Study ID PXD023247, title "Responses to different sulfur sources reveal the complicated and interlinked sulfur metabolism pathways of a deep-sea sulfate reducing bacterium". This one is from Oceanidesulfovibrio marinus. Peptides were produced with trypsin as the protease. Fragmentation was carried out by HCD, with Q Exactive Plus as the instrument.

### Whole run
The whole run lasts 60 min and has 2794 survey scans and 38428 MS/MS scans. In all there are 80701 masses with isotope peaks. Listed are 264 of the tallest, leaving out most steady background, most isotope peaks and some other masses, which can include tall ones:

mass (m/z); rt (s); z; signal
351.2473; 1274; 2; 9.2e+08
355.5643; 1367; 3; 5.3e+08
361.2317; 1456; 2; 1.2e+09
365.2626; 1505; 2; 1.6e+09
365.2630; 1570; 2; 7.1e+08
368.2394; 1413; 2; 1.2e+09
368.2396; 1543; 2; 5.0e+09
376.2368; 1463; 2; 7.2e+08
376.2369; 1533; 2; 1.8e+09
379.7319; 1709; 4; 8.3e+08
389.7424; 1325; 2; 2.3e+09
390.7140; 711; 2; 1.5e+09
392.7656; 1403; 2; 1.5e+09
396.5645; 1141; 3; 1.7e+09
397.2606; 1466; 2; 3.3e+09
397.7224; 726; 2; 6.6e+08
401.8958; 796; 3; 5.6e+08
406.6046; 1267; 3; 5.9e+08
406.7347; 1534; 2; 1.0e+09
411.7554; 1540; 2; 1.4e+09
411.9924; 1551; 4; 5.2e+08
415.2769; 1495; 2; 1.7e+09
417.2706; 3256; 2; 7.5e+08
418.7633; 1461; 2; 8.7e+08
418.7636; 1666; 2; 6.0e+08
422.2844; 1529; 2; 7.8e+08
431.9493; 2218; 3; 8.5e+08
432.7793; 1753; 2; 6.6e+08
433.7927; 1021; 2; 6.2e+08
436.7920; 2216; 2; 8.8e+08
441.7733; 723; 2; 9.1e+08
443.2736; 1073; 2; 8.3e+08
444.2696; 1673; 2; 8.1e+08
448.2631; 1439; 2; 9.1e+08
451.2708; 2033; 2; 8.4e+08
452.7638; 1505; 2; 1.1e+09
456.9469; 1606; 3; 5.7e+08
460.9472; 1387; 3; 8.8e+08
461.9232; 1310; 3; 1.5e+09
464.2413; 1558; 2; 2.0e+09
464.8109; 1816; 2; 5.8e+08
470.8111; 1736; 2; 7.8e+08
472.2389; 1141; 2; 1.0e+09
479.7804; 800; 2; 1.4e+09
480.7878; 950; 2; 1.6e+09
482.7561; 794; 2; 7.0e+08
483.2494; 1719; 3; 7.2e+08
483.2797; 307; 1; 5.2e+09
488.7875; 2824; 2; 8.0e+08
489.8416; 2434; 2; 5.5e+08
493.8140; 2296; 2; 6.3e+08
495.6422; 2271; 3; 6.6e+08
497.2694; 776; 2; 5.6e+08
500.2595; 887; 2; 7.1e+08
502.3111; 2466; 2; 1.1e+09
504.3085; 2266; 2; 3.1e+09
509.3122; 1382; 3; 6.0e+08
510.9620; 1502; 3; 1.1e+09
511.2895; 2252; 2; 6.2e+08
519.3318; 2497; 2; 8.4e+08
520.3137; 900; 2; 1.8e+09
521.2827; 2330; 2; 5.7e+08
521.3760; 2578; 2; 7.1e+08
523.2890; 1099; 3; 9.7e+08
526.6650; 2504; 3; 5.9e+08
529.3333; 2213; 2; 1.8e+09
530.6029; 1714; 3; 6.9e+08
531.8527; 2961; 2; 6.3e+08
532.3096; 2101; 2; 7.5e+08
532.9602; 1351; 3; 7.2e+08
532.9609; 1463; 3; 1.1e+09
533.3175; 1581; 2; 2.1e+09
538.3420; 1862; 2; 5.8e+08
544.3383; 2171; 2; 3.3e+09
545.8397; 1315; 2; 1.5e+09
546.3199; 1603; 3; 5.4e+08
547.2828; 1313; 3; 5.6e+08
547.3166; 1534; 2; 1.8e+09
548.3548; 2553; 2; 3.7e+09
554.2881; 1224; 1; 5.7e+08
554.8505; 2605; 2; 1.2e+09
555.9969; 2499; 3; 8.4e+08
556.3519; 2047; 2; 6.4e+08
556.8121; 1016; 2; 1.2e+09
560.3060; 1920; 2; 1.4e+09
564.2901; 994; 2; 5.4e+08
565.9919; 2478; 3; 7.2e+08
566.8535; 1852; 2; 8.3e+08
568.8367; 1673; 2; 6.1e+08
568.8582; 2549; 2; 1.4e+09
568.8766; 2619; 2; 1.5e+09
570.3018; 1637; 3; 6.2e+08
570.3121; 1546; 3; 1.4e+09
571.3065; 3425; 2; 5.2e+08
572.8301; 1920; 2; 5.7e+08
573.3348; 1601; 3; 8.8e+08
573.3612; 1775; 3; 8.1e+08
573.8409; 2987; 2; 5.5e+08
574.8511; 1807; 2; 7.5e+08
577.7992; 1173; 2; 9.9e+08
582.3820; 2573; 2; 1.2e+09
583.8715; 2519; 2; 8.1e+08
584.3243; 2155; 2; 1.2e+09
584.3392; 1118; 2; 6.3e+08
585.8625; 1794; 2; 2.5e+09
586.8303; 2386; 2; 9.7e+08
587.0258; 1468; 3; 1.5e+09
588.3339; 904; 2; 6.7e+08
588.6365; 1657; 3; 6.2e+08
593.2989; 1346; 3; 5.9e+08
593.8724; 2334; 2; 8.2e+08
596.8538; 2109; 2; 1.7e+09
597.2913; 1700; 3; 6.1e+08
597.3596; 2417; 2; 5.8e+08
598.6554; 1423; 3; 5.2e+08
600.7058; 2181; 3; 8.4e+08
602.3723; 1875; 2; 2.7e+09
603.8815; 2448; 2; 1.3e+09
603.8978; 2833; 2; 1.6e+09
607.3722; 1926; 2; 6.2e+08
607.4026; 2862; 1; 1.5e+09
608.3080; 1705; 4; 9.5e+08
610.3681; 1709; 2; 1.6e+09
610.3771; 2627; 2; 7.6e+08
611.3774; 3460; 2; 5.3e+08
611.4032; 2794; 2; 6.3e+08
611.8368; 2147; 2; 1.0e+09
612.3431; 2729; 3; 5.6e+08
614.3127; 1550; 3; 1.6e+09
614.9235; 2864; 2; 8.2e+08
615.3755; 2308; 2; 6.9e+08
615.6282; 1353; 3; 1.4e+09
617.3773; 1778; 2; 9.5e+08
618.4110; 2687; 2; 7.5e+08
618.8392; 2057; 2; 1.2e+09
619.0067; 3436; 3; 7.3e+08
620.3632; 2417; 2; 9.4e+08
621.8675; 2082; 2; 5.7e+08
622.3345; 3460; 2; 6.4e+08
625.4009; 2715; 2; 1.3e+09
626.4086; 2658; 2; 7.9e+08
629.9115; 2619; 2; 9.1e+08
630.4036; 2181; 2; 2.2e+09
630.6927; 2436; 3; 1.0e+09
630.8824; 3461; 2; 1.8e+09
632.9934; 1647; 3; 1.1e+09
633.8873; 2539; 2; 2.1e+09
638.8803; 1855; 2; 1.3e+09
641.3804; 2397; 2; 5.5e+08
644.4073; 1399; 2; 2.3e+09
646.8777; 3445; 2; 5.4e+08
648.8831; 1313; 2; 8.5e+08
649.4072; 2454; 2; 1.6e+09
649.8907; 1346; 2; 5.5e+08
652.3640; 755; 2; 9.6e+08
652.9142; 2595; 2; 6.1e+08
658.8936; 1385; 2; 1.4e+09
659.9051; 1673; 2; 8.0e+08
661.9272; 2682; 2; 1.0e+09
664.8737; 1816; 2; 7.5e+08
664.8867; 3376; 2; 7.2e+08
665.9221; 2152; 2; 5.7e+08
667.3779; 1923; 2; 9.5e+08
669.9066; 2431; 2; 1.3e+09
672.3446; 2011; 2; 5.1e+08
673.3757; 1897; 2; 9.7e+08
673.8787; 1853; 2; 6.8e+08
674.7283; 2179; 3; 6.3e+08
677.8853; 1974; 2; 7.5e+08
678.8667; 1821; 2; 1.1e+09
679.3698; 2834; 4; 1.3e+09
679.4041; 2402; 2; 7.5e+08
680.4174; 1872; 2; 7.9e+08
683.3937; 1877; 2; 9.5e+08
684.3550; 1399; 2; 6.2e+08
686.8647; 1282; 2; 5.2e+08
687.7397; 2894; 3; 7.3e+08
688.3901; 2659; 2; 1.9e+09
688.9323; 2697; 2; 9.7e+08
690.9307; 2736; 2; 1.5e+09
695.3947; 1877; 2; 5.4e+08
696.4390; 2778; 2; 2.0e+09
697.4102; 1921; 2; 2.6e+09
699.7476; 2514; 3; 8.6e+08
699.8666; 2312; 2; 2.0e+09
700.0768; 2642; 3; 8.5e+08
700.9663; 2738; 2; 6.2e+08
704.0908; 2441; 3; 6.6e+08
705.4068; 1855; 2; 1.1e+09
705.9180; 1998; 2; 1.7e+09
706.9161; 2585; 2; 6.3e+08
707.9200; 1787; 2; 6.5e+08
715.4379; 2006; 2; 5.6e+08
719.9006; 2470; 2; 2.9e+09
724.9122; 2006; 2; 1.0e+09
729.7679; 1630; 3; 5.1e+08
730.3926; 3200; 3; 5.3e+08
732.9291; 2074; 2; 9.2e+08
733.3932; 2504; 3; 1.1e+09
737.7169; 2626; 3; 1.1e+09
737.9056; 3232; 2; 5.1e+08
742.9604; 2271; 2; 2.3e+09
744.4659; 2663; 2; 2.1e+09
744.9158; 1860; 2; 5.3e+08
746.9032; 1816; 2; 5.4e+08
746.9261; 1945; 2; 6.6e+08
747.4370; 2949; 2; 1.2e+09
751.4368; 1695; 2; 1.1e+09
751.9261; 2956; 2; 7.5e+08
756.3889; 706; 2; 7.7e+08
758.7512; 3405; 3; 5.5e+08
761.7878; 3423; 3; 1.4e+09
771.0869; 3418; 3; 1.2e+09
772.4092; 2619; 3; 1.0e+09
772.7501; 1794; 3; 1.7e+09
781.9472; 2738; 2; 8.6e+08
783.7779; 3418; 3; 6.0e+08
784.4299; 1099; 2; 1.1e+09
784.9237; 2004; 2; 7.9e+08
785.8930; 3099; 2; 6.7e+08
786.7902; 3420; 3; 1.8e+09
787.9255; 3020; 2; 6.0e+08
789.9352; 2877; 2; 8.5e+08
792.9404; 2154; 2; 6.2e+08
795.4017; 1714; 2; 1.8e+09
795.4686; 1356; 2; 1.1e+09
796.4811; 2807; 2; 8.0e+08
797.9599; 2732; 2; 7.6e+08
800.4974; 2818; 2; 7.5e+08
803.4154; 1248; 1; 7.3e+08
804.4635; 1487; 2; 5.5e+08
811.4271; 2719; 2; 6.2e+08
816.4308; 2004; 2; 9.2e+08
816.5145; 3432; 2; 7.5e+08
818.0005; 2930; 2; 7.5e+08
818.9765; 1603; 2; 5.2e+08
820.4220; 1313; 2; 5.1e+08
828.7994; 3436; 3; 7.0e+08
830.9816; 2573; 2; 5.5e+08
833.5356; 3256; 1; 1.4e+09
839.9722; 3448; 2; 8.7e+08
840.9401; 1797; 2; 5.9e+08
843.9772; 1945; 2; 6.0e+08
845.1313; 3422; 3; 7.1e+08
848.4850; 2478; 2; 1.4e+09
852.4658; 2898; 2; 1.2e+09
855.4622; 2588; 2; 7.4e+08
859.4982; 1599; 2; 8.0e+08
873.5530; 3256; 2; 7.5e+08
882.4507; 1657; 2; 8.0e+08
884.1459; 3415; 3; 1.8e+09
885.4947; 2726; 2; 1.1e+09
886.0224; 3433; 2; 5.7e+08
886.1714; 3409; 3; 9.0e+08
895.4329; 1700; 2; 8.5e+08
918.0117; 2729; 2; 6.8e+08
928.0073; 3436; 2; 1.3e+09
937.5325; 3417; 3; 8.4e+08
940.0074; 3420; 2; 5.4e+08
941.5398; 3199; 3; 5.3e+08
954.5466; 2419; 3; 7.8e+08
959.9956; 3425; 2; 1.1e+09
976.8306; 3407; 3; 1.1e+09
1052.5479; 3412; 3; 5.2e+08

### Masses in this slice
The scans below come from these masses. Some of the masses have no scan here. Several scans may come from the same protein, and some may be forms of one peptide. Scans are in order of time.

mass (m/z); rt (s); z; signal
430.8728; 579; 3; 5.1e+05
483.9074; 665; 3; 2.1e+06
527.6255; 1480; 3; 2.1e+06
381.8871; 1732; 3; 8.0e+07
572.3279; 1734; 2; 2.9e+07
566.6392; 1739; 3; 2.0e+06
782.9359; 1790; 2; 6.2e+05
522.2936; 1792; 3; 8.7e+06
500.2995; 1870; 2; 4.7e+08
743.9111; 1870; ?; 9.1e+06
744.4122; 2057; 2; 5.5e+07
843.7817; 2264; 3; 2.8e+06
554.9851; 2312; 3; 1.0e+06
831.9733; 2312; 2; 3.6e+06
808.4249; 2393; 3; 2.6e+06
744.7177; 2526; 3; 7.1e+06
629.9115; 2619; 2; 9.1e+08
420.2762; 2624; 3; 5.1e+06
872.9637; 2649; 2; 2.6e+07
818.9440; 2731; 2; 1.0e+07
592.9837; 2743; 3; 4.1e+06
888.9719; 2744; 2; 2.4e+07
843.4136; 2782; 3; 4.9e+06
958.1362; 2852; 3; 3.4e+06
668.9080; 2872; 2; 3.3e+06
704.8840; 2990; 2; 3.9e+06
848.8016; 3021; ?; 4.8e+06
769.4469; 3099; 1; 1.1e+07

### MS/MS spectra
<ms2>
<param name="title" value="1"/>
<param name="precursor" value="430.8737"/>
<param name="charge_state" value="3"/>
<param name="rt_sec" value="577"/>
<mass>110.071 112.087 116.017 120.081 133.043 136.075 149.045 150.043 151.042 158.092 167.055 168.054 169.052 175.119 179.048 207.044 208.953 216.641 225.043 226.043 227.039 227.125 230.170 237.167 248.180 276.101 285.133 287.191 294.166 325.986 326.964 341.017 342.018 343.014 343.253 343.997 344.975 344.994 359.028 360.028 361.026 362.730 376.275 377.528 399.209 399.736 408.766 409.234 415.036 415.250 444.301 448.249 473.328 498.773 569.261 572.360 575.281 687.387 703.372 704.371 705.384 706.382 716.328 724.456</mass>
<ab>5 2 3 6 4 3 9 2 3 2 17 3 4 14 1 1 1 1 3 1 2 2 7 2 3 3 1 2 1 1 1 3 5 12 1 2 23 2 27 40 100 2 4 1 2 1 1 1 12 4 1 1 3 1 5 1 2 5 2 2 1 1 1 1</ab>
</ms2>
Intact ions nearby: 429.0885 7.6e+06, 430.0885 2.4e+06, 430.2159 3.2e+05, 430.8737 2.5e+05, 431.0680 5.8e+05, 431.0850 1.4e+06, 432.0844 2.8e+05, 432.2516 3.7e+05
Explained peaks:
mz,ion
179.048,y1
276.101,y2
569.261,y4
285.133,y4++
716.328,y5
287.191,b1
415.250,b2
575.281,b3
110.071,imm. H
112.087,imm. R-NH3
120.081,imm. F
133.043,imm. C(cam)
230.170,tag ion
Best candidate: [+229.1629]-GQC[+57.0215]FHRPC[+57.0215] 75%
From: pre-crRNA processing endonuclease (cas5c, A0ABX6NI09), if the peptide is right

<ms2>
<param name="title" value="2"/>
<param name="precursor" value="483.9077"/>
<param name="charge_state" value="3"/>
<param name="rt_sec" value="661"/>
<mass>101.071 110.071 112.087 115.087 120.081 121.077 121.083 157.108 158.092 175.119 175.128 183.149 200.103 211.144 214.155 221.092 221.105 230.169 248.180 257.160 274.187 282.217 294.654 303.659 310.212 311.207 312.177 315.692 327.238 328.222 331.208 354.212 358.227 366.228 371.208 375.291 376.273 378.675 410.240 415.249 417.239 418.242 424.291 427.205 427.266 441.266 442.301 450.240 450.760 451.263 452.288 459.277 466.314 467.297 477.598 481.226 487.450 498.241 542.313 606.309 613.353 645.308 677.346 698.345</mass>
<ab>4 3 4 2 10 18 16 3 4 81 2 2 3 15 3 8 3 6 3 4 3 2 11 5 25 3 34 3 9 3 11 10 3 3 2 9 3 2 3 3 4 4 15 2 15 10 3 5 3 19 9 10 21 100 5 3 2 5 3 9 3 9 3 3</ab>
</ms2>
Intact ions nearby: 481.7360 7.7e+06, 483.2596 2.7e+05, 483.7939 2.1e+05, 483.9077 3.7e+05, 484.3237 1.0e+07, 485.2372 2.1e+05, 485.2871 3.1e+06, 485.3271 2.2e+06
Explained peaks:
mz,ion
175.119,y1
312.177,y2
427.205,y3
498.241,y4
645.308,y5
358.227,b2
459.277,b3
606.309,b4
677.346,b5
157.108,y1-H2O
158.092,y1-NH3
378.675,y6-NH3++
441.266,b3-H2O
542.313,b4-CH4SO
613.353,b5-CH4SO
101.071,imm. Q
110.071,imm. H
112.087,imm. R-NH3
120.081,imm. F
230.169,tag ion
Best candidate: [+229.1629]-GATM[+15.9949]AQFADHR 99%
From: M23 family metallopeptidase (E8L03_04505, A0ABX6NDC0)

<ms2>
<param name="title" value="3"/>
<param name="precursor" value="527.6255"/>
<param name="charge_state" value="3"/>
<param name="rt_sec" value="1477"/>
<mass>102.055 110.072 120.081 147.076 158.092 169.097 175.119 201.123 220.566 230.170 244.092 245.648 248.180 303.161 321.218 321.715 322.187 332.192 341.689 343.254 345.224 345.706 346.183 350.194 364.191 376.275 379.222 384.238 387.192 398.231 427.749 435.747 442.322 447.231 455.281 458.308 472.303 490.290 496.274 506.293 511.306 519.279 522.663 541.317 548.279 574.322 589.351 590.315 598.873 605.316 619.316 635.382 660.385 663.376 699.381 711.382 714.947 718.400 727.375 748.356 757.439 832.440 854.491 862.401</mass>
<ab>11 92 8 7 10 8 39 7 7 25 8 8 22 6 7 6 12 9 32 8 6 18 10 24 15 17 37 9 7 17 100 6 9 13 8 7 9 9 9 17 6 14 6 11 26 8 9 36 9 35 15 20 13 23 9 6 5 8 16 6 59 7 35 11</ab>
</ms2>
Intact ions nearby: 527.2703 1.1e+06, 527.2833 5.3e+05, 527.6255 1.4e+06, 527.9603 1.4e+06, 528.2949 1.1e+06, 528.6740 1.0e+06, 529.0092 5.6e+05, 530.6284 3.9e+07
Explained peaks:
mz,ion
175.119,y1
345.224,y3
458.308,y4
589.351,y5
660.385,y6
757.439,y7
379.222,y7++
854.491,y8
427.749,y8++
496.274,y9++
519.279,b3
590.315,b4
727.375,b5
364.191,b5++
158.092,y1-NH3
322.187,y6-NH3++
455.281,b3-CH4SO
663.376,b5-CH4SO
699.381,a5
506.293,p-CH4SO+++
169.097,internal PA
110.072,imm. H
230.170,tag ion
Best candidate: [+229.1629]-AM[+15.9949]AAHPPAMLVAR 99%
From: Tetratricopeptide repeat protein (E8L03_19970, A0ABX6NLR1)
Another precursor seems to contribute: [+229.1629]-IM[+15.9949]DINEATTGNR, charge 3, m/z 527.27; its peaks: y3 346.183, y4 447.231, b2 490.290, y5 548.279, b3 605.316, y6 619.316, b4 718.400, y7 748.356, b5 832.440, y8 862.401

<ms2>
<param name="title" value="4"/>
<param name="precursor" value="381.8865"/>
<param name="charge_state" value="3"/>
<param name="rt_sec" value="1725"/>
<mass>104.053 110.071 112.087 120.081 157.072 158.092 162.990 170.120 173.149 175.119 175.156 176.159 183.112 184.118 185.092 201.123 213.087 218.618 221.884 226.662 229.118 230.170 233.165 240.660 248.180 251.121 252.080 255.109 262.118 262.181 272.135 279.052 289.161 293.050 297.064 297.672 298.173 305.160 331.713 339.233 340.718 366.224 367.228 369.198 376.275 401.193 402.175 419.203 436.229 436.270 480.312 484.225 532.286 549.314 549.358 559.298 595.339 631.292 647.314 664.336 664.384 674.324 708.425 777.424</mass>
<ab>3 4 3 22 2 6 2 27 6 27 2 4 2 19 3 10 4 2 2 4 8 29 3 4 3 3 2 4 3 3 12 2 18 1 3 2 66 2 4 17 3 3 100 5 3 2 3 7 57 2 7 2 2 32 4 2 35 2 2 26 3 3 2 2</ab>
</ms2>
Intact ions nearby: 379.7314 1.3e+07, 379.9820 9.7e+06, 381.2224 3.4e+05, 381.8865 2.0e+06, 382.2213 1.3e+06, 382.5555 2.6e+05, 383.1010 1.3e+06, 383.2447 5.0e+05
Explained peaks:
mz,ion
175.119,y1
289.161,y2
436.229,y3
218.618,y3++
549.314,y4
664.336,y5
777.424,y6
367.228,b1
184.118,b1++
480.312,b2
240.660,b2++
595.339,b3
298.173,b3++
708.425,b4
158.092,y1-NH3
272.135,y2-NH3
419.203,y3-NH3
532.286,y4-NH3
647.314,y5-NH3
339.233,a1
201.123,internal LD-CO
229.118,internal LD
262.118,internal FN
110.071,imm. H
112.087,imm. R-NH3
120.081,imm. F
230.170,tag ion
Best candidate: [+229.1629]-HLDIFNR 99%
From: pre-crRNA processing endonuclease (cas5c, A0ABX6NI09)

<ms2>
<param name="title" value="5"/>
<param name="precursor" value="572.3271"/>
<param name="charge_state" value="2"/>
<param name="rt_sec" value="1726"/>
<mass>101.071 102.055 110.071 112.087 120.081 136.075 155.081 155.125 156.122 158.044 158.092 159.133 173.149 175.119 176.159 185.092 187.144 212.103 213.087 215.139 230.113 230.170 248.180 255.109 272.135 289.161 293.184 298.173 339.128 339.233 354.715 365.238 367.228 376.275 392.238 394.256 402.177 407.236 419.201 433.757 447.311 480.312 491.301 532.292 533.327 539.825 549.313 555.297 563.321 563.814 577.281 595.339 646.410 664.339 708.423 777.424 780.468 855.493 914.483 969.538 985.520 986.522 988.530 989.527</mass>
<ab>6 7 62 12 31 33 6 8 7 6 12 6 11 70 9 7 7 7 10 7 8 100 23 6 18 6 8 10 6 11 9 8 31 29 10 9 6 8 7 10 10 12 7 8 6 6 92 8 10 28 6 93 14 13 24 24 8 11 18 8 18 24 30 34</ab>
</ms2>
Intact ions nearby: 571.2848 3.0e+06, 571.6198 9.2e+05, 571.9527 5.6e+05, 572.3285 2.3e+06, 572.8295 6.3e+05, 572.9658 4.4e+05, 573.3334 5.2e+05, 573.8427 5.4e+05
The same neutral mass as scan 4, at another charge and at about the same time. Recurring here: scan 4's b2, b3, b4, y1, y2, y4, y5 and y6.
Explained peaks:
mz,ion
175.119,y1
289.161,y2
549.313,y4
664.339,y5
777.424,y6
367.228,b1
480.312,b2
595.339,b3
708.423,b4
354.715,b4++
855.493,b5
969.538,b6
158.092,y1-NH3
272.135,y2-NH3
419.201,y3-NH3
532.292,y4-NH3
339.233,a1
563.321,p-H2O++
563.814,p-NH3++
110.071,imm. H
112.087,imm. R-NH3
120.081,imm. F
230.170,tag ion
Best candidate: [+229.1629]-HLDIFNR 99%
From: pre-crRNA processing endonuclease (cas5c, A0ABX6NI09)

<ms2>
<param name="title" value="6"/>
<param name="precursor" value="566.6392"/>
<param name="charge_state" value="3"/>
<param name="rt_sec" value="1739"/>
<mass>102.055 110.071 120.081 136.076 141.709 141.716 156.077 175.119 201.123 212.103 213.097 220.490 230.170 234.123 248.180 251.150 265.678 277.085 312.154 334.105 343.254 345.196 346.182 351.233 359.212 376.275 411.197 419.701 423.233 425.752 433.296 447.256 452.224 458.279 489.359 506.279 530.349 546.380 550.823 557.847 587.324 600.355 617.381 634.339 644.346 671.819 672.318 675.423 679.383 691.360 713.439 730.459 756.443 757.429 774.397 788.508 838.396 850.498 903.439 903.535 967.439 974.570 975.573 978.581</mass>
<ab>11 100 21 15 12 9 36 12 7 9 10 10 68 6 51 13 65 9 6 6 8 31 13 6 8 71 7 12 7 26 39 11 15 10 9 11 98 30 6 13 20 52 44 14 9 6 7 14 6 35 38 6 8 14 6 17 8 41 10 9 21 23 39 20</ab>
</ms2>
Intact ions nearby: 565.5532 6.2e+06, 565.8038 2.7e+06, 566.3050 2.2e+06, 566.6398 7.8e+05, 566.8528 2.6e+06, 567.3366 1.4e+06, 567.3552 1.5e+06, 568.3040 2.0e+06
Explained peaks:
mz,ion
376.275,y1
433.296,y2
530.349,y3
265.678,y3++
617.381,y4
730.459,y5
506.279,b2
634.339,b3
691.360,b4
838.396,b5
967.439,b6
600.355,y4-NH3
713.439,y5-NH3
774.397,b5-CH4SO
903.439,b6-CH4SO
334.105,internal GM[+15.9949]E
102.055,imm. E
120.081,imm. F
230.170,tag ion
Best candidate: [+229.1629]-FEQGM[+15.9949]ELSPGK[+229.1629] via the M+1 peak 99%
From: PEGA domain-containing protein (DQK91_11825, A0A6P1ZGF2)

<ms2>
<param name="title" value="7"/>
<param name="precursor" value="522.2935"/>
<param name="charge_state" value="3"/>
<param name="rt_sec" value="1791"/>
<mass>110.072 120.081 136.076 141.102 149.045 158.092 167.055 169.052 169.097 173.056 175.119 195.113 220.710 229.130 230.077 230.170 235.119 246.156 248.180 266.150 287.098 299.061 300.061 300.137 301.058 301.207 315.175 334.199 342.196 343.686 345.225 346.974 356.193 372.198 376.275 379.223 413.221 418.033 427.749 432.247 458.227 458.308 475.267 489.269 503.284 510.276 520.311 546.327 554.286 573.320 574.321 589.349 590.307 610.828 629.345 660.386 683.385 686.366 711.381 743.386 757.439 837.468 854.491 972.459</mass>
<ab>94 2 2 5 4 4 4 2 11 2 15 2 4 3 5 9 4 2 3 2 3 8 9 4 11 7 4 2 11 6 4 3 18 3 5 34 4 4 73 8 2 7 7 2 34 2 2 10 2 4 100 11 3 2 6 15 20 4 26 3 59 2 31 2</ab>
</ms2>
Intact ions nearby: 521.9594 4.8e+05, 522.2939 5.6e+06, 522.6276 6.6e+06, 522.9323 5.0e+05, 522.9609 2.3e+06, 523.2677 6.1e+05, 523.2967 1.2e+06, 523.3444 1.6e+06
Relative to scan 3, this peptide measures about 16.00 Da lighter. Shared peaks include that scan's y3, y4, y5, y6, y7, y7++, y8 and y8++. Moved by the same mass, divided by the ion's charge: scan 3's b3 to 503.284, b4 to 574.321, b5 to 711.381, b5++ to 356.193.
Explained peaks:
mz,ion
175.119,y1
246.156,y2
345.225,y3
458.308,y4
589.349,y5
660.386,y6
757.439,y7
379.223,y7++
854.491,y8
427.749,y8++
301.207,b1
432.247,b2
503.284,b3
574.321,b4
711.381,b5
356.193,b5++
554.286,b9++
610.828,b10++
158.092,y1-NH3
229.130,y2-NH3
837.468,y8-NH3
546.327,a4
683.385,a5
141.102,internal PA-CO
169.097,internal PA
195.113,internal PP
235.119,internal HP
266.150,internal PPA
300.137,internal PAM
413.221,internal PAML
510.276,internal PPAML
110.072,imm. H
230.170,tag ion
Best candidate: [+229.1629]-AMAAHPPAMLVAR 99%
From: Tetratricopeptide repeat protein (E8L03_19970, A0ABX6NLR1)

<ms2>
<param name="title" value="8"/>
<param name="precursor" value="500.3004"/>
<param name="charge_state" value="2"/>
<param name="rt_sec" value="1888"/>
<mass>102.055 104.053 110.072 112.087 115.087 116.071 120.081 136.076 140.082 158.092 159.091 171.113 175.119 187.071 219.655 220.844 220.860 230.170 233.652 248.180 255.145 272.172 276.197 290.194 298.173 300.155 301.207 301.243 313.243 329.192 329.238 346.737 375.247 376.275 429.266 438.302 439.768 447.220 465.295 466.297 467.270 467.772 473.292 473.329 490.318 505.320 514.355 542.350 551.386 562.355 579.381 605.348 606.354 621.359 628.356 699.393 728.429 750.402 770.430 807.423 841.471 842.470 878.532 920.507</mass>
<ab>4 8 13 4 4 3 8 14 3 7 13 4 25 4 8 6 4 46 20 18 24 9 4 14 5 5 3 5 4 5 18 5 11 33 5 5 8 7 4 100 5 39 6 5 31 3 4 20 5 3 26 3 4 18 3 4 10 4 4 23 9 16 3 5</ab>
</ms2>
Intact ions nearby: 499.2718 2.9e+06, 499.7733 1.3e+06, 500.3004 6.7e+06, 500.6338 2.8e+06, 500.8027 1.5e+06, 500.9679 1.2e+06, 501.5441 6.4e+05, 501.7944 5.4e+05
Explained peaks:
mz,ion
175.119,y1
272.172,y2
628.356,y5
699.393,y6
301.207,b1
429.266,b3
542.350,b4
728.429,b5
158.092,y1-NH3
255.145,y2-NH3
514.355,a4
112.087,imm. R-NH3
159.091,imm. W
230.170,tag ion
Best candidate: [+229.1629]-AAGLWPR 99%
From: Tetratricopeptide repeat protein (E8L03_19970, A0ABX6NLR1)

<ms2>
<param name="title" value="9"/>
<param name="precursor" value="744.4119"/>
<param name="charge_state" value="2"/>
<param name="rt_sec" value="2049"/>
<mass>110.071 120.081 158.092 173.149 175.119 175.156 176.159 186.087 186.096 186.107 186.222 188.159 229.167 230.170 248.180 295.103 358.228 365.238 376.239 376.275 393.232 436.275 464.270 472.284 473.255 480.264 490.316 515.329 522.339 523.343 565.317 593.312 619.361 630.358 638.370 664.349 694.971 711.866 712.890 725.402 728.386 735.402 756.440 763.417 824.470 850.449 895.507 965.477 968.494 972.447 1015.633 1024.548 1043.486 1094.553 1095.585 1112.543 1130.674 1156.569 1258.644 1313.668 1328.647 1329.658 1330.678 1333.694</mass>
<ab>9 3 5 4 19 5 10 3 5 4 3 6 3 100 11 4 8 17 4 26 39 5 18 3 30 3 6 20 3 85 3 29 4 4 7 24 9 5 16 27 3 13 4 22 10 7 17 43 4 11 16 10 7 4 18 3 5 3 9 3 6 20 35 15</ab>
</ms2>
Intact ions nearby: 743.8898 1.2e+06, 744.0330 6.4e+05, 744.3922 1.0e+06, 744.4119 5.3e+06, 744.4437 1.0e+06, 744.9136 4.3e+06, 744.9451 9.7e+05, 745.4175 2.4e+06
Explained peaks:
mz,ion
376.275,y1
523.343,y2
638.370,y3
725.402,y4
824.470,y5
895.507,y6
1024.548,y7
1095.585,y8
393.232,b1
464.270,b2
593.312,b3
664.349,b4
763.417,b5
850.449,b6
965.477,b7
1112.543,b8
365.238,a1
436.275,a2
565.317,a3
735.402,p-H2O++
120.081,imm. F
230.170,tag ion
Best candidate: [+229.1629]-YAEAVSDFK[+229.1629] 99%
From: Tetratricopeptide repeat protein (E8L03_19970, A0ABX6NLR1)

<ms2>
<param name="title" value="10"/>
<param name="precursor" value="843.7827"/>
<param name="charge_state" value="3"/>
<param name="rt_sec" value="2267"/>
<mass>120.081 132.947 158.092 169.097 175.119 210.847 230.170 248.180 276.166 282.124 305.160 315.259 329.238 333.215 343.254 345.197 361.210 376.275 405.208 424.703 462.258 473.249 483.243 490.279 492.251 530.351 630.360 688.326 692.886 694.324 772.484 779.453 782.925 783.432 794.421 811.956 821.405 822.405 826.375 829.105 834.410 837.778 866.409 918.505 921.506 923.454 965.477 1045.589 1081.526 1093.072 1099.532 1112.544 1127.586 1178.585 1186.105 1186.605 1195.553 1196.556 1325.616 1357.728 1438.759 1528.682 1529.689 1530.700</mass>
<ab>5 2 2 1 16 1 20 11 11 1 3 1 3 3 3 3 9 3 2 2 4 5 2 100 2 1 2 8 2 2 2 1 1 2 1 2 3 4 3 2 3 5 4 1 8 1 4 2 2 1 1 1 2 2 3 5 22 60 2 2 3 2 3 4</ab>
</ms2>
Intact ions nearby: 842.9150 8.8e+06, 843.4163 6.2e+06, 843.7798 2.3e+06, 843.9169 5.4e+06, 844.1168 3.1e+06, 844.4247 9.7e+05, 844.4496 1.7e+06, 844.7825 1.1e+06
Explained peaks:
mz,ion
175.119,y1
276.166,y2
405.208,y3
688.326,y6
1045.589,y7
630.360,y9++
782.925,y12++
918.505,y15++
1093.072,y18++
345.197,b1
694.324,b4
866.409,b6
965.477,b7
1112.544,b8
921.506,b13++
1127.586,b17++
158.092,y1-NH3
837.778,p-H2O+++
120.081,imm. F
230.170,tag ion
783.432,y12++ 13C
Best candidate: [+229.1629]-DGYETAVFSATIK[+229.1629]PGEETR 99%
From: PEGA domain-containing protein (DQK91_11825, A0A6P1ZGF2)

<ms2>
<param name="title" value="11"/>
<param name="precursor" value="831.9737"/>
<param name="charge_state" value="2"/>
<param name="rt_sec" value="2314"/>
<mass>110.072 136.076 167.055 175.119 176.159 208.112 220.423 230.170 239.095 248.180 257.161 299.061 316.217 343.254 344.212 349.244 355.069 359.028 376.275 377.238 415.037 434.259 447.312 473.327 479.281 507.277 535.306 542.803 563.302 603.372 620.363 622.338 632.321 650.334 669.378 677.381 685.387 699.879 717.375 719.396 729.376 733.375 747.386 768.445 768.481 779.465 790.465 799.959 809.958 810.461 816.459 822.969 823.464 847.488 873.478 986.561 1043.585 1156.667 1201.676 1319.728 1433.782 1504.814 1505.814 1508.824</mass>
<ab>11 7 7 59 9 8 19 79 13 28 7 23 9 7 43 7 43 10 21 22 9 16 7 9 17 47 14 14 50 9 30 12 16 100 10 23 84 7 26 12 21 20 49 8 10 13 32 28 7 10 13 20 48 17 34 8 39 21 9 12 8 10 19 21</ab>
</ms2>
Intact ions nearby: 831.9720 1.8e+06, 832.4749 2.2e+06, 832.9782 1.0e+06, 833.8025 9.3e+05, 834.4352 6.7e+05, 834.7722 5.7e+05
Explained peaks:
mz,ion
175.119,y1
816.459,y8
873.478,y9
986.561,y10
1043.585,y11
1156.667,y12
1319.728,y13
344.212,b1
507.277,b2
620.363,b3
677.381,b4
790.465,b5
847.488,b6
1201.676,b10
257.161,y2-NH3
316.217,a1
479.281,a2
822.969,p-H2O++
823.464,p-NH3++
136.076,imm. Y
230.170,tag ion
Best candidate: [+229.1629]-NYLGLGPSAVSTVR 99%
From: Heme chaperone HemW (DQK91_10135, A0A6P1ZJX0)

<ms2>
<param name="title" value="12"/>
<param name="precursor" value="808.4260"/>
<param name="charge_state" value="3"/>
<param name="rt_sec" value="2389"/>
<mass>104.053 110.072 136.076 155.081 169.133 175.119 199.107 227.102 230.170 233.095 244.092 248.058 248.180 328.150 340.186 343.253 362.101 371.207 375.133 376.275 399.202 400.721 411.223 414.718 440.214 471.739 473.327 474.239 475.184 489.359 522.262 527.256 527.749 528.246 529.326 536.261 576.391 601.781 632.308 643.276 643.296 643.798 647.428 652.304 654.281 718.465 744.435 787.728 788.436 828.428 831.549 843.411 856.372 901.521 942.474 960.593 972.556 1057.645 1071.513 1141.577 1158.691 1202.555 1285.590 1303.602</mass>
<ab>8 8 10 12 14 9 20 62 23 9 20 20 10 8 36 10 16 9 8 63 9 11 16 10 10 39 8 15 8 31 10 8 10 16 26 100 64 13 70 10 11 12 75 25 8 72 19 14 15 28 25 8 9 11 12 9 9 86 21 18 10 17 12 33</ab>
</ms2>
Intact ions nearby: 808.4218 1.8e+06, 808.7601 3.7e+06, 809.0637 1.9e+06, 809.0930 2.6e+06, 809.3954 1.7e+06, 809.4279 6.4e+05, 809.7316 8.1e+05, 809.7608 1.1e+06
Explained peaks:
mz,ion
376.275,y1
489.359,y2
576.391,y3
647.428,y4
718.465,y5
831.549,y6
960.593,y7
1057.645,y8
529.326,y8++
1158.691,y9
328.150,internal TPE
340.186,internal PEL
375.133,internal NEM
411.223,internal PELA
104.053,imm. M
230.170,tag ion
Best candidate: [+229.1629]-ENGM[+15.9949]TINEMTPELAASLK[+229.1629] 80%; or [+229.1629]-ENGMTINEM[+15.9949]TPELAASLK[+229.1629] 20%
The fragments leave the site open.
From: ABC transporter substrate-binding protein (DQK91_16210, A0A6P1ZEA1)

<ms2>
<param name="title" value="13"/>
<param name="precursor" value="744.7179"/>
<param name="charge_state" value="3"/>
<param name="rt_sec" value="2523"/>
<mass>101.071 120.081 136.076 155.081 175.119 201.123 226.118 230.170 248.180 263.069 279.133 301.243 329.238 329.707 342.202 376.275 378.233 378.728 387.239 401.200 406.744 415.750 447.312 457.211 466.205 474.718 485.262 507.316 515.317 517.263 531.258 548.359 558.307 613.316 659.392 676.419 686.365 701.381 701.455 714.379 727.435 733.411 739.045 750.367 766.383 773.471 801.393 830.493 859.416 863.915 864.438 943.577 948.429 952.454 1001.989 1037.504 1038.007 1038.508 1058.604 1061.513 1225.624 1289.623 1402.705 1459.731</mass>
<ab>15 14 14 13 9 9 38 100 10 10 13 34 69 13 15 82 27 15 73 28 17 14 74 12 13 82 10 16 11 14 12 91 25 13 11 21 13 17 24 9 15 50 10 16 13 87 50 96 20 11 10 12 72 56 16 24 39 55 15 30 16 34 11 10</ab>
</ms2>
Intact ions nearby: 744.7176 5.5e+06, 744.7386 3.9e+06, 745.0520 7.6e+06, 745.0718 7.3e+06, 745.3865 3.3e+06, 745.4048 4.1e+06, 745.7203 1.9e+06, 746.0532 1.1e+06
Explained peaks:
mz,ion
376.275,y1
507.316,y2
733.411,y4
766.383,y10++
859.416,y12++
952.454,y13++
329.238,b1
515.317,b2
701.381,b4
864.438,b5
750.367,b10++
301.243,a1
739.045,p-NH3+++
120.081,imm. F
136.076,imm. Y
230.170,tag ion
Best candidate: [+229.1629]-VWGEYAC[+57.0215]FTRPEMK[+229.1629] 99%
From: pre-crRNA processing endonuclease (cas5c, A0ABX6NI09)
Another precursor seems to contribute: [+229.1629]-VNDQDM[+15.9949]ILDIGPQTAK[+229.1629], charge 3, m/z 744.74; its peaks: y2 447.312, y3 548.359, b3 558.307, y4 676.419, b4 686.365, y5 773.471, b5 801.393, y6 830.493, y7 943.577, b6 948.429, y8 1058.604, b7 1061.513, b9 1289.623, b10 1402.705, b11 1459.731

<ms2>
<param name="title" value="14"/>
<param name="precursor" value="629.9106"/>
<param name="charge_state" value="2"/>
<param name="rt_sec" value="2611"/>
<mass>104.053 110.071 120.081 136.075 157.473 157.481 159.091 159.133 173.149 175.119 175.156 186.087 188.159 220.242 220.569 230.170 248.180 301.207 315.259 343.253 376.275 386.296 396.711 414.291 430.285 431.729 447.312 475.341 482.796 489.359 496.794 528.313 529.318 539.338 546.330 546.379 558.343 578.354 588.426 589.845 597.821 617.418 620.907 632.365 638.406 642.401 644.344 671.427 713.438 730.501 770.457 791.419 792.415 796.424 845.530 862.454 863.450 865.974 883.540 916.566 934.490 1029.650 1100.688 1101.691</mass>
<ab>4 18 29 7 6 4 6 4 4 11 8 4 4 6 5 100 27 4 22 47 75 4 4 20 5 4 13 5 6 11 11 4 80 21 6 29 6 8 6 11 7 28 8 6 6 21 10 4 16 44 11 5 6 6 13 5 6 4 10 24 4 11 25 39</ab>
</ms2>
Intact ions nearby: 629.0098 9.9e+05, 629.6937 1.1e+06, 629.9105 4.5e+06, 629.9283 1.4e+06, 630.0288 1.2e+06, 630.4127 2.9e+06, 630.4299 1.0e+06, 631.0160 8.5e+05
Explained peaks:
mz,ion
376.275,y1
489.359,y2
546.379,y3
617.418,y4
730.501,y5
845.530,y6
916.566,y7
343.253,b1
414.291,b2
529.318,b3
642.401,b4
713.438,b5
770.457,b6
883.540,b7
315.259,a1
386.296,a2
620.907,p-H2O++
230.170,tag ion
Best candidate: [+229.1629]-LADIAGLK[+229.1629] 99%
From: ABC transporter substrate-binding protein (DQK91_16210, A0A6P1ZEA1)

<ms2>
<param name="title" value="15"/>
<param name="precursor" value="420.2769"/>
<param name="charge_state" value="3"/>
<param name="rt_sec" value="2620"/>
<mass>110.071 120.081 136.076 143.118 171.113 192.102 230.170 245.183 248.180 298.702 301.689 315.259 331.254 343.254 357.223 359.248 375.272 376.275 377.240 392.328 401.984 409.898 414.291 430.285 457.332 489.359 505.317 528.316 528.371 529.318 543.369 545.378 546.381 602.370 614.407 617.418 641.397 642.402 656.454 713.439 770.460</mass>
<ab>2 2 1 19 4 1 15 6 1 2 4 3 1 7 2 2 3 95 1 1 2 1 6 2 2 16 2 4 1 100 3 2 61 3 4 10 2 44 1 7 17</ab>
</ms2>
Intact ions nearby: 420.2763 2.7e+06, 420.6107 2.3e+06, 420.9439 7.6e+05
The same neutral mass as scan 14, in a different charge state and at about the same time. The peaks in common include that scan's b3, b4, b5, b6, y1, y2, y3 and y4.
Explained peaks:
mz,ion
376.275,y1
489.359,y2
245.183,y2++
546.381,y3
617.418,y4
343.254,b1
414.291,b2
529.318,b3
642.402,b4
713.439,b5
770.460,b6
359.248,y1-NH3
528.371,y3-H2O
315.259,a1
614.407,a4
143.118,internal GL-CO
171.113,internal GL
230.170,tag ion
Best candidate: [+229.1629]-LADIAGLK[+229.1629] 99%
From: ABC transporter substrate-binding protein (DQK91_16210, A0A6P1ZEA1)

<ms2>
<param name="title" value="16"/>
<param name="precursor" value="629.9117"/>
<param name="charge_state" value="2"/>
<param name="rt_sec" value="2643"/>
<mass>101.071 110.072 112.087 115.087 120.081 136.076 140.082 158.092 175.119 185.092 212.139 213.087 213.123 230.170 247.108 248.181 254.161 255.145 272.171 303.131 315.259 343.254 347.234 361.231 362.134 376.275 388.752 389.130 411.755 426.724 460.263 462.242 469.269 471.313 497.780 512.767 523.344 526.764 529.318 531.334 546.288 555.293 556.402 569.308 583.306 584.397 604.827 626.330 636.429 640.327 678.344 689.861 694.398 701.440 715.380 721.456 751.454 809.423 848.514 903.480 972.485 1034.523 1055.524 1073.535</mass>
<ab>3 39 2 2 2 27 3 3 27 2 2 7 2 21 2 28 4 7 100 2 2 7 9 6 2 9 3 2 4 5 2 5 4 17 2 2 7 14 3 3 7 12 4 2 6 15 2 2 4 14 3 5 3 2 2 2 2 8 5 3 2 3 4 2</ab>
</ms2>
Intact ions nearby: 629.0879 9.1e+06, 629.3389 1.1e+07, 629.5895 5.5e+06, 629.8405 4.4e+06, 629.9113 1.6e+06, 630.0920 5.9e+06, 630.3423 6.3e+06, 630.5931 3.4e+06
Same neutral mass as scan 15, in a different charge state and at about the same time. Shared peaks include that scan's b1, b3 and y1.
Explained peaks:
mz,ion
376.275,y1
343.254,b1
529.318,b3
315.259,a1
230.170,tag ion
Best candidate: [+229.1629]-LADIAGLK[+229.1629] 90%
From: ABC transporter substrate-binding protein (DQK91_16210, A0A6P1ZEA1)

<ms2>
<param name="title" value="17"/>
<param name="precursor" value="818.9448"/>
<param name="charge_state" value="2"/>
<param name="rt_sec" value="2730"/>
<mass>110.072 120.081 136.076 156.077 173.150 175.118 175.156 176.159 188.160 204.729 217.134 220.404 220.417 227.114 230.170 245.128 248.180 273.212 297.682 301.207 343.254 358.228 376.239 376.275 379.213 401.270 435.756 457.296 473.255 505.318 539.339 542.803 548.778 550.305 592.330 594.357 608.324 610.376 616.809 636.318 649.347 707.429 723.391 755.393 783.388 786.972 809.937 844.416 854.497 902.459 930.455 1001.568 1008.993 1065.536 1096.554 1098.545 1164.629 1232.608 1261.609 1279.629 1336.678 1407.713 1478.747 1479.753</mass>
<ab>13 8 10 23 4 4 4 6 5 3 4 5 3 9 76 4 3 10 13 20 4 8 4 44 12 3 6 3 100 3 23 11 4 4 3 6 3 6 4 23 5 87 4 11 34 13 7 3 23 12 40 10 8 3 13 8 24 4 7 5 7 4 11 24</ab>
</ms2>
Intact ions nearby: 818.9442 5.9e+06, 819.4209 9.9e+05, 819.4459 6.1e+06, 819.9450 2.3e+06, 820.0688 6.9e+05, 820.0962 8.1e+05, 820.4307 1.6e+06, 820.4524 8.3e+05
Explained peaks:
mz,ion
376.275,y1
539.339,y2
610.376,y3
707.429,y4
854.497,y5
1001.568,y6
1164.629,y7
1336.678,y9
301.207,b1
358.228,b2
473.255,b3
636.318,b4
783.388,b5
930.455,b6
1098.545,b8
1261.609,b9
273.212,a1
608.324,a4
755.393,a5
902.459,a6
809.937,p-H2O++
217.134,internal FP-CO
245.128,internal FP
120.081,imm. F
136.076,imm. Y
230.170,tag ion
Best candidate: [+229.1629]-AGDYFFPAYK[+229.1629] 99%
From: M23 family metallopeptidase (E8L03_04505, A0ABX6NDC0)

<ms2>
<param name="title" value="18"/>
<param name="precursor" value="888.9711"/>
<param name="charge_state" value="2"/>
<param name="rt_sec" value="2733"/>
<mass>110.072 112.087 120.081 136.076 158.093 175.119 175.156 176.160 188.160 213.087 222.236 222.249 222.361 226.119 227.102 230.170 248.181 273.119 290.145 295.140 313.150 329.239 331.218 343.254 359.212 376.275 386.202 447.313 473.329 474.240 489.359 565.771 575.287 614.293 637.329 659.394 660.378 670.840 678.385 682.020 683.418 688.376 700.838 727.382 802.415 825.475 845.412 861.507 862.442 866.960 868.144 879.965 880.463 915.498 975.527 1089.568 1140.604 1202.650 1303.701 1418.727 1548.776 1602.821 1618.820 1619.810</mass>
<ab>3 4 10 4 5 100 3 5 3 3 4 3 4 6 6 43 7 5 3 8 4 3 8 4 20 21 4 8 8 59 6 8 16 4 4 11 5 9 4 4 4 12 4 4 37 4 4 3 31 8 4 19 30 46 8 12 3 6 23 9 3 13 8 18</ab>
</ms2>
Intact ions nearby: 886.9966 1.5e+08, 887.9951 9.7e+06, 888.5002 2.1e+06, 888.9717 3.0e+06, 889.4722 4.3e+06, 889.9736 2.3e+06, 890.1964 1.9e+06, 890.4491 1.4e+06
Explained peaks:
mz,ion
175.119,y1
290.145,y2
637.329,y5
862.442,y7
975.527,y8
1089.568,y9
1202.650,y10
1303.701,y11
1418.727,y12
359.212,b1
474.240,b2
575.287,b3
688.376,b4
802.415,b5
915.498,b6
1140.604,b8
1602.821,b12
158.093,y1-NH3
273.119,y2-NH3
386.202,y3-NH3
845.412,y7-NH3
331.218,a1
660.378,a4
879.965,p-H2O++
880.463,p-NH3++
226.119,internal PQ
295.140,internal PQS-H2O
313.150,internal PQS
112.087,imm. R-NH3
120.081,imm. F
230.170,tag ion
Best candidate: [+229.1629]-EDTINLPQSFLDR 99%
From: M23 family metallopeptidase (E8L03_04505, A0ABX6NDC0)

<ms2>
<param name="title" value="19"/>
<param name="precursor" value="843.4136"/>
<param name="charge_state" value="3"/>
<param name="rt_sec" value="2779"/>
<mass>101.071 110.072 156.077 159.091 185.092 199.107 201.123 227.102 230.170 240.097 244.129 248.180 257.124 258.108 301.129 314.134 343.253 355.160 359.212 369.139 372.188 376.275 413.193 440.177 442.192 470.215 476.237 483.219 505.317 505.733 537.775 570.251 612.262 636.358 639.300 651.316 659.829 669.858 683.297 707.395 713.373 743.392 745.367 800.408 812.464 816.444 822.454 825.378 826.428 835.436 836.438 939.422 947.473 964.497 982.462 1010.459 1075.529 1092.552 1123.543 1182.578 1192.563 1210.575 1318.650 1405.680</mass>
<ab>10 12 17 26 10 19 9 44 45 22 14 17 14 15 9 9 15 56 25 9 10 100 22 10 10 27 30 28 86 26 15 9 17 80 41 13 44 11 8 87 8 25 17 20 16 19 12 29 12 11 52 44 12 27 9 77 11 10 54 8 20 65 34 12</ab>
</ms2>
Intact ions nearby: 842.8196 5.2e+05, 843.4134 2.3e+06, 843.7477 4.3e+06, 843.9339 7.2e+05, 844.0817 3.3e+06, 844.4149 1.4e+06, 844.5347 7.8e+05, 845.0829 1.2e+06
Explained peaks:
mz,ion
376.275,y1
505.317,y2
636.358,y3
707.395,y4
836.438,y5
964.497,y6
1092.552,y7
1318.650,y9
659.829,y9++
1405.680,y10
476.237,b2
639.300,b3
825.378,b4
939.422,b5
1010.459,b6
1123.543,b7
1210.575,b8
947.473,y6-NH3
1075.529,y7-NH3
537.775,y7-H2O++
651.316,y9-NH3++
1192.563,b8-H2O
982.462,a6
1182.578,a8
185.092,internal SP
199.107,internal PE-CO
201.123,internal LS
227.102,internal PE
240.097,internal EQ-H2O
257.124,internal QQ
258.108,internal EQ
301.129,internal WN
314.134,internal SPE
355.160,internal PEQ
442.192,internal SPEQ
483.219,internal PEQQ
612.262,internal PEQQE
683.297,internal PEQQEA
101.071,imm. Q
159.091,imm. W
230.170,tag ion
Best candidate: [+229.1629]-MDYWNALSPEQQEAMEK[+229.1629] 99%
From: ABC transporter substrate-binding protein (DQK91_16210, A0A6P1ZEA1)

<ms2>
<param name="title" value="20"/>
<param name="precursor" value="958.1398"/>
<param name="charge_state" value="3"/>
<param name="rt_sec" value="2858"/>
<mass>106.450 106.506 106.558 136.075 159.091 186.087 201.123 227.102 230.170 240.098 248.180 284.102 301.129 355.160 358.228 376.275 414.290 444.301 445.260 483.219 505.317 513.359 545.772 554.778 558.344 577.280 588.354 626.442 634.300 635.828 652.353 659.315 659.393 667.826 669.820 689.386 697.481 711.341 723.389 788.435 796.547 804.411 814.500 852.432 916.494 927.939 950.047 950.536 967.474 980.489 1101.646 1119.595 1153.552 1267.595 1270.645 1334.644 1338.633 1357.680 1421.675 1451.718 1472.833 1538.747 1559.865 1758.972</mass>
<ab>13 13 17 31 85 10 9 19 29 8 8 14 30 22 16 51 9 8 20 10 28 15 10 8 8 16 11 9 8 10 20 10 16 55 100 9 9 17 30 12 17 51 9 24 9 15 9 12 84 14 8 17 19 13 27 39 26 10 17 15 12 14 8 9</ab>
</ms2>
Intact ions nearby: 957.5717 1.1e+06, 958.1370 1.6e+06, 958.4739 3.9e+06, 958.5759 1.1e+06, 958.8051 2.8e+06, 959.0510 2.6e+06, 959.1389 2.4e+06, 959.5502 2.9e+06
Explained peaks:
mz,ion
376.275,y1
505.317,y2
652.353,y3
723.389,y4
852.432,y5
980.489,y6
554.778,y7++
1334.644,y9
667.826,y9++
1421.675,y10
711.341,y10++
444.301,b2
558.344,b3
689.386,b4
804.411,b5
967.474,b6
1153.552,b7
1267.595,b8
1338.633,b9
1451.718,b10
1538.747,b11
588.354,y3-CH4SO
659.393,y4-CH4SO
788.435,y5-CH4SO
916.494,y6-CH4SO
545.772,y7-H2O++
1270.645,y9-CH4SO
635.828,y9-CH4SO++
659.315,y9-NH3++
1357.680,y10-CH4SO
186.087,internal NA
201.123,internal LS
227.102,internal PE
301.129,internal WN
355.160,internal PEQ
483.219,internal PEQQ
136.075,imm. Y
159.091,imm. W
230.170,tag ion
Best candidate: [+229.1629]-TINMDYWNALSPEQQEAM[+15.9949]EK[+229.1629] 99%
From: ABC transporter substrate-binding protein (DQK91_16210, A0A6P1ZEA1)

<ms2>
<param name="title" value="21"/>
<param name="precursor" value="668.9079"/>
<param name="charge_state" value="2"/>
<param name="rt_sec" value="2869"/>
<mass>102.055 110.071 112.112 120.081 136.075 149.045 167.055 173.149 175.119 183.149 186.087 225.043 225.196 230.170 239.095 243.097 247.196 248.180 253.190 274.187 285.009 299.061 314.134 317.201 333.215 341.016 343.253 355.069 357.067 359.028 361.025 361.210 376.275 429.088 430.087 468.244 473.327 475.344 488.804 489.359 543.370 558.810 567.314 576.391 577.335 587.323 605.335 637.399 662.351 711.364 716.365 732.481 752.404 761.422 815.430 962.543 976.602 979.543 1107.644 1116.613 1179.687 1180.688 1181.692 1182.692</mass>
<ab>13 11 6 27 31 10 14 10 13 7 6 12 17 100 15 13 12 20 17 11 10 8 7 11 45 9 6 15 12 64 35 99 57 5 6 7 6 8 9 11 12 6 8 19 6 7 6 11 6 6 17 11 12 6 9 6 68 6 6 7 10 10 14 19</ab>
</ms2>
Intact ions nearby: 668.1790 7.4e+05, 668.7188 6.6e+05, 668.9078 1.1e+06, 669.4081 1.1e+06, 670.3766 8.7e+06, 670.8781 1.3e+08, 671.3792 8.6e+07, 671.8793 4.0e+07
Explained peaks:
mz,ion
376.275,y1
489.359,y2
576.391,y3
732.481,y5
976.602,y7
488.804,y7++
361.210,b1
605.335,b3
662.351,b4
761.422,b5
587.323,b3-H2O
333.215,a1
577.335,a3
120.081,imm. F
230.170,tag ion
Best candidate: [+229.1629]-MPFGVSLK[+229.1629] 99%
From: pre-crRNA processing endonuclease (cas5c, A0ABX6NI09)

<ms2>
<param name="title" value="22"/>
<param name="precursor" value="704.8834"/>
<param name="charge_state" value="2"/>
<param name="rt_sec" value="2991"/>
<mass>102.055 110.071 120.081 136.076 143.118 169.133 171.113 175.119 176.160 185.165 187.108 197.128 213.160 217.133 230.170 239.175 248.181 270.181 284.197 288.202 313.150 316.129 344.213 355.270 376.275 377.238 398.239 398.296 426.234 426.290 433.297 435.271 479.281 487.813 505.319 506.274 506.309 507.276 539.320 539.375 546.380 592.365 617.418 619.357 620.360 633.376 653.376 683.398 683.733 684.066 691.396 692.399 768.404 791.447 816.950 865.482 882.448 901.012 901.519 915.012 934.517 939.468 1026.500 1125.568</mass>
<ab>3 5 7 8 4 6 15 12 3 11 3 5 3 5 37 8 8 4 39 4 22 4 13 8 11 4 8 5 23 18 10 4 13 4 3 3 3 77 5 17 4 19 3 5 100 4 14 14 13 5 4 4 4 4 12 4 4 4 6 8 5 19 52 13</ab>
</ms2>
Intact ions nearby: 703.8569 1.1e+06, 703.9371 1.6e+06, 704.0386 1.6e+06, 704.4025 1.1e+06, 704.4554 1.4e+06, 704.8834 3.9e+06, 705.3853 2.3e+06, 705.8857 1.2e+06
Explained peaks:
mz,ion
175.119,y1
288.202,y2
435.271,y3
506.309,y4
653.376,y5
768.404,y6
882.448,y7
939.468,y8
1026.500,y9
1125.568,y10
171.113,b2
284.197,b3
143.118,a2
270.181,internal GLV
120.081,imm. F
Best candidate: LGLVSGNDFAFLR 99%
From: Tetratricopeptide repeat protein (E8L03_19970, A0ABX6NLR1)

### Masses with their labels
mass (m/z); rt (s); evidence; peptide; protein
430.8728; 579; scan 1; [+229.1629]-GQC[+57.0215]FHRPC[+57.0215] (uncertain); cas5c, if the peptide is right
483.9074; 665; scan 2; [+229.1629]-GATM[+15.9949]AQFADHR; M23 family metallopeptidase (A0ABX6NDC0)
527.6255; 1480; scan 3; [+229.1629]-AM[+15.9949]AAHPPAMLVAR; Tetratricopeptide repeat protein (A0ABX6NLR1)
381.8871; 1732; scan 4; [+229.1629]-HLDIFNR; cas5c
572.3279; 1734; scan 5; [+229.1629]-HLDIFNR; cas5c
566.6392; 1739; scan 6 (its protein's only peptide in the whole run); [+229.1629]-FEQGM[+15.9949]ELSPGK[+229.1629] via the M+1 peak; PEGA domain-containing protein (A0A6P1ZGF2) (rests on one peptide)
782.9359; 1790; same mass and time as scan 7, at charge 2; [+229.1629]-AMAAHPPAMLVAR; Tetratricopeptide repeat protein (A0ABX6NLR1)
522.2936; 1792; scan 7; [+229.1629]-AMAAHPPAMLVAR; Tetratricopeptide repeat protein (A0ABX6NLR1)
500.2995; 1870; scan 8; [+229.1629]-AAGLWPR; Tetratricopeptide repeat protein (A0ABX6NLR1)
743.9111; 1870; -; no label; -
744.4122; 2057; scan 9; [+229.1629]-YAEAVSDFK[+229.1629]; Tetratricopeptide repeat protein (A0ABX6NLR1)
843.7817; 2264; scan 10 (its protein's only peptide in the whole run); [+229.1629]-DGYETAVFSATIK[+229.1629]PGEETR; PEGA domain-containing protein (A0A6P1ZGF2) (rests on one peptide)
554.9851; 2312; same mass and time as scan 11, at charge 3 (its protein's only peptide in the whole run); [+229.1629]-NYLGLGPSAVSTVR; Heme chaperone HemW (A0A6P1ZJX0) (rests on one peptide)
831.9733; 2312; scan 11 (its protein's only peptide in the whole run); [+229.1629]-NYLGLGPSAVSTVR; Heme chaperone HemW (A0A6P1ZJX0) (rests on one peptide)
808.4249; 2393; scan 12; [+229.1629]-ENGM[+15.9949]TINEMTPELAASLK[+229.1629] (site uncertain); ABC transporter substrate-binding protein (A0A6P1ZEA1)
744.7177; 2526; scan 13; [+229.1629]-VWGEYAC[+57.0215]FTRPEMK[+229.1629]; cas5c
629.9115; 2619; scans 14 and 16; [+229.1629]-LADIAGLK[+229.1629]; ABC transporter substrate-binding protein (A0A6P1ZEA1)
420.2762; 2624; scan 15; [+229.1629]-LADIAGLK[+229.1629]; ABC transporter substrate-binding protein (A0A6P1ZEA1)
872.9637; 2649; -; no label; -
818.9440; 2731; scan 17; [+229.1629]-AGDYFFPAYK[+229.1629]; M23 family metallopeptidase (A0ABX6NDC0)
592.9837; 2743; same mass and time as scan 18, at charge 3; [+229.1629]-EDTINLPQSFLDR; M23 family metallopeptidase (A0ABX6NDC0)
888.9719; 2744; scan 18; [+229.1629]-EDTINLPQSFLDR; M23 family metallopeptidase (A0ABX6NDC0)
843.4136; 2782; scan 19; [+229.1629]-MDYWNALSPEQQEAMEK[+229.1629]; ABC transporter substrate-binding protein (A0A6P1ZEA1)
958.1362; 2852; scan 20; [+229.1629]-TINMDYWNALSPEQQEAM[+15.9949]EK[+229.1629]; ABC transporter substrate-binding protein (A0A6P1ZEA1)
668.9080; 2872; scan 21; [+229.1629]-MPFGVSLK[+229.1629]; cas5c
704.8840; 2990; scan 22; LGLVSGNDFAFLR; Tetratricopeptide repeat protein (A0ABX6NLR1)
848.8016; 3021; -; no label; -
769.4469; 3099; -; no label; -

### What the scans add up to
- Scans 2, 17 and 18: 3 peptides of M23 family metallopeptidase (E8L03_04505, A0ABX6NDC0). These scans cover residues 191-200, 250-262 and 318-328 of its 463 residues.
- Scans 3, 7, 8, 9 and 22: 4 peptides of Tetratricopeptide repeat protein (E8L03_19970, A0ABX6NLR1). These scans cover residues 45-70, 154-162 and 252-258 of its 429 residues.
- Scans 4, 5, 13 and 21: 3 peptides of pre-crRNA processing endonuclease (cas5c, A0ABX6NI09). These scans cover residues 1-22 and 132-138 of its 227 residues. Scan 1 may belong here too.
- Scans 6 and 10: 2 peptides of PEGA domain-containing protein (DQK91_11825, A0A6P1ZGF2). These scans cover residues 168-186 and 409-419 of its 584 residues.
- Scans 12, 14, 15, 16, 19 and 20: 4 peptides of ABC transporter substrate-binding protein (DQK91_16210, A0A6P1ZEA1). These scans cover residues 157-164, 235-254 and 280-297 of its 327 residues.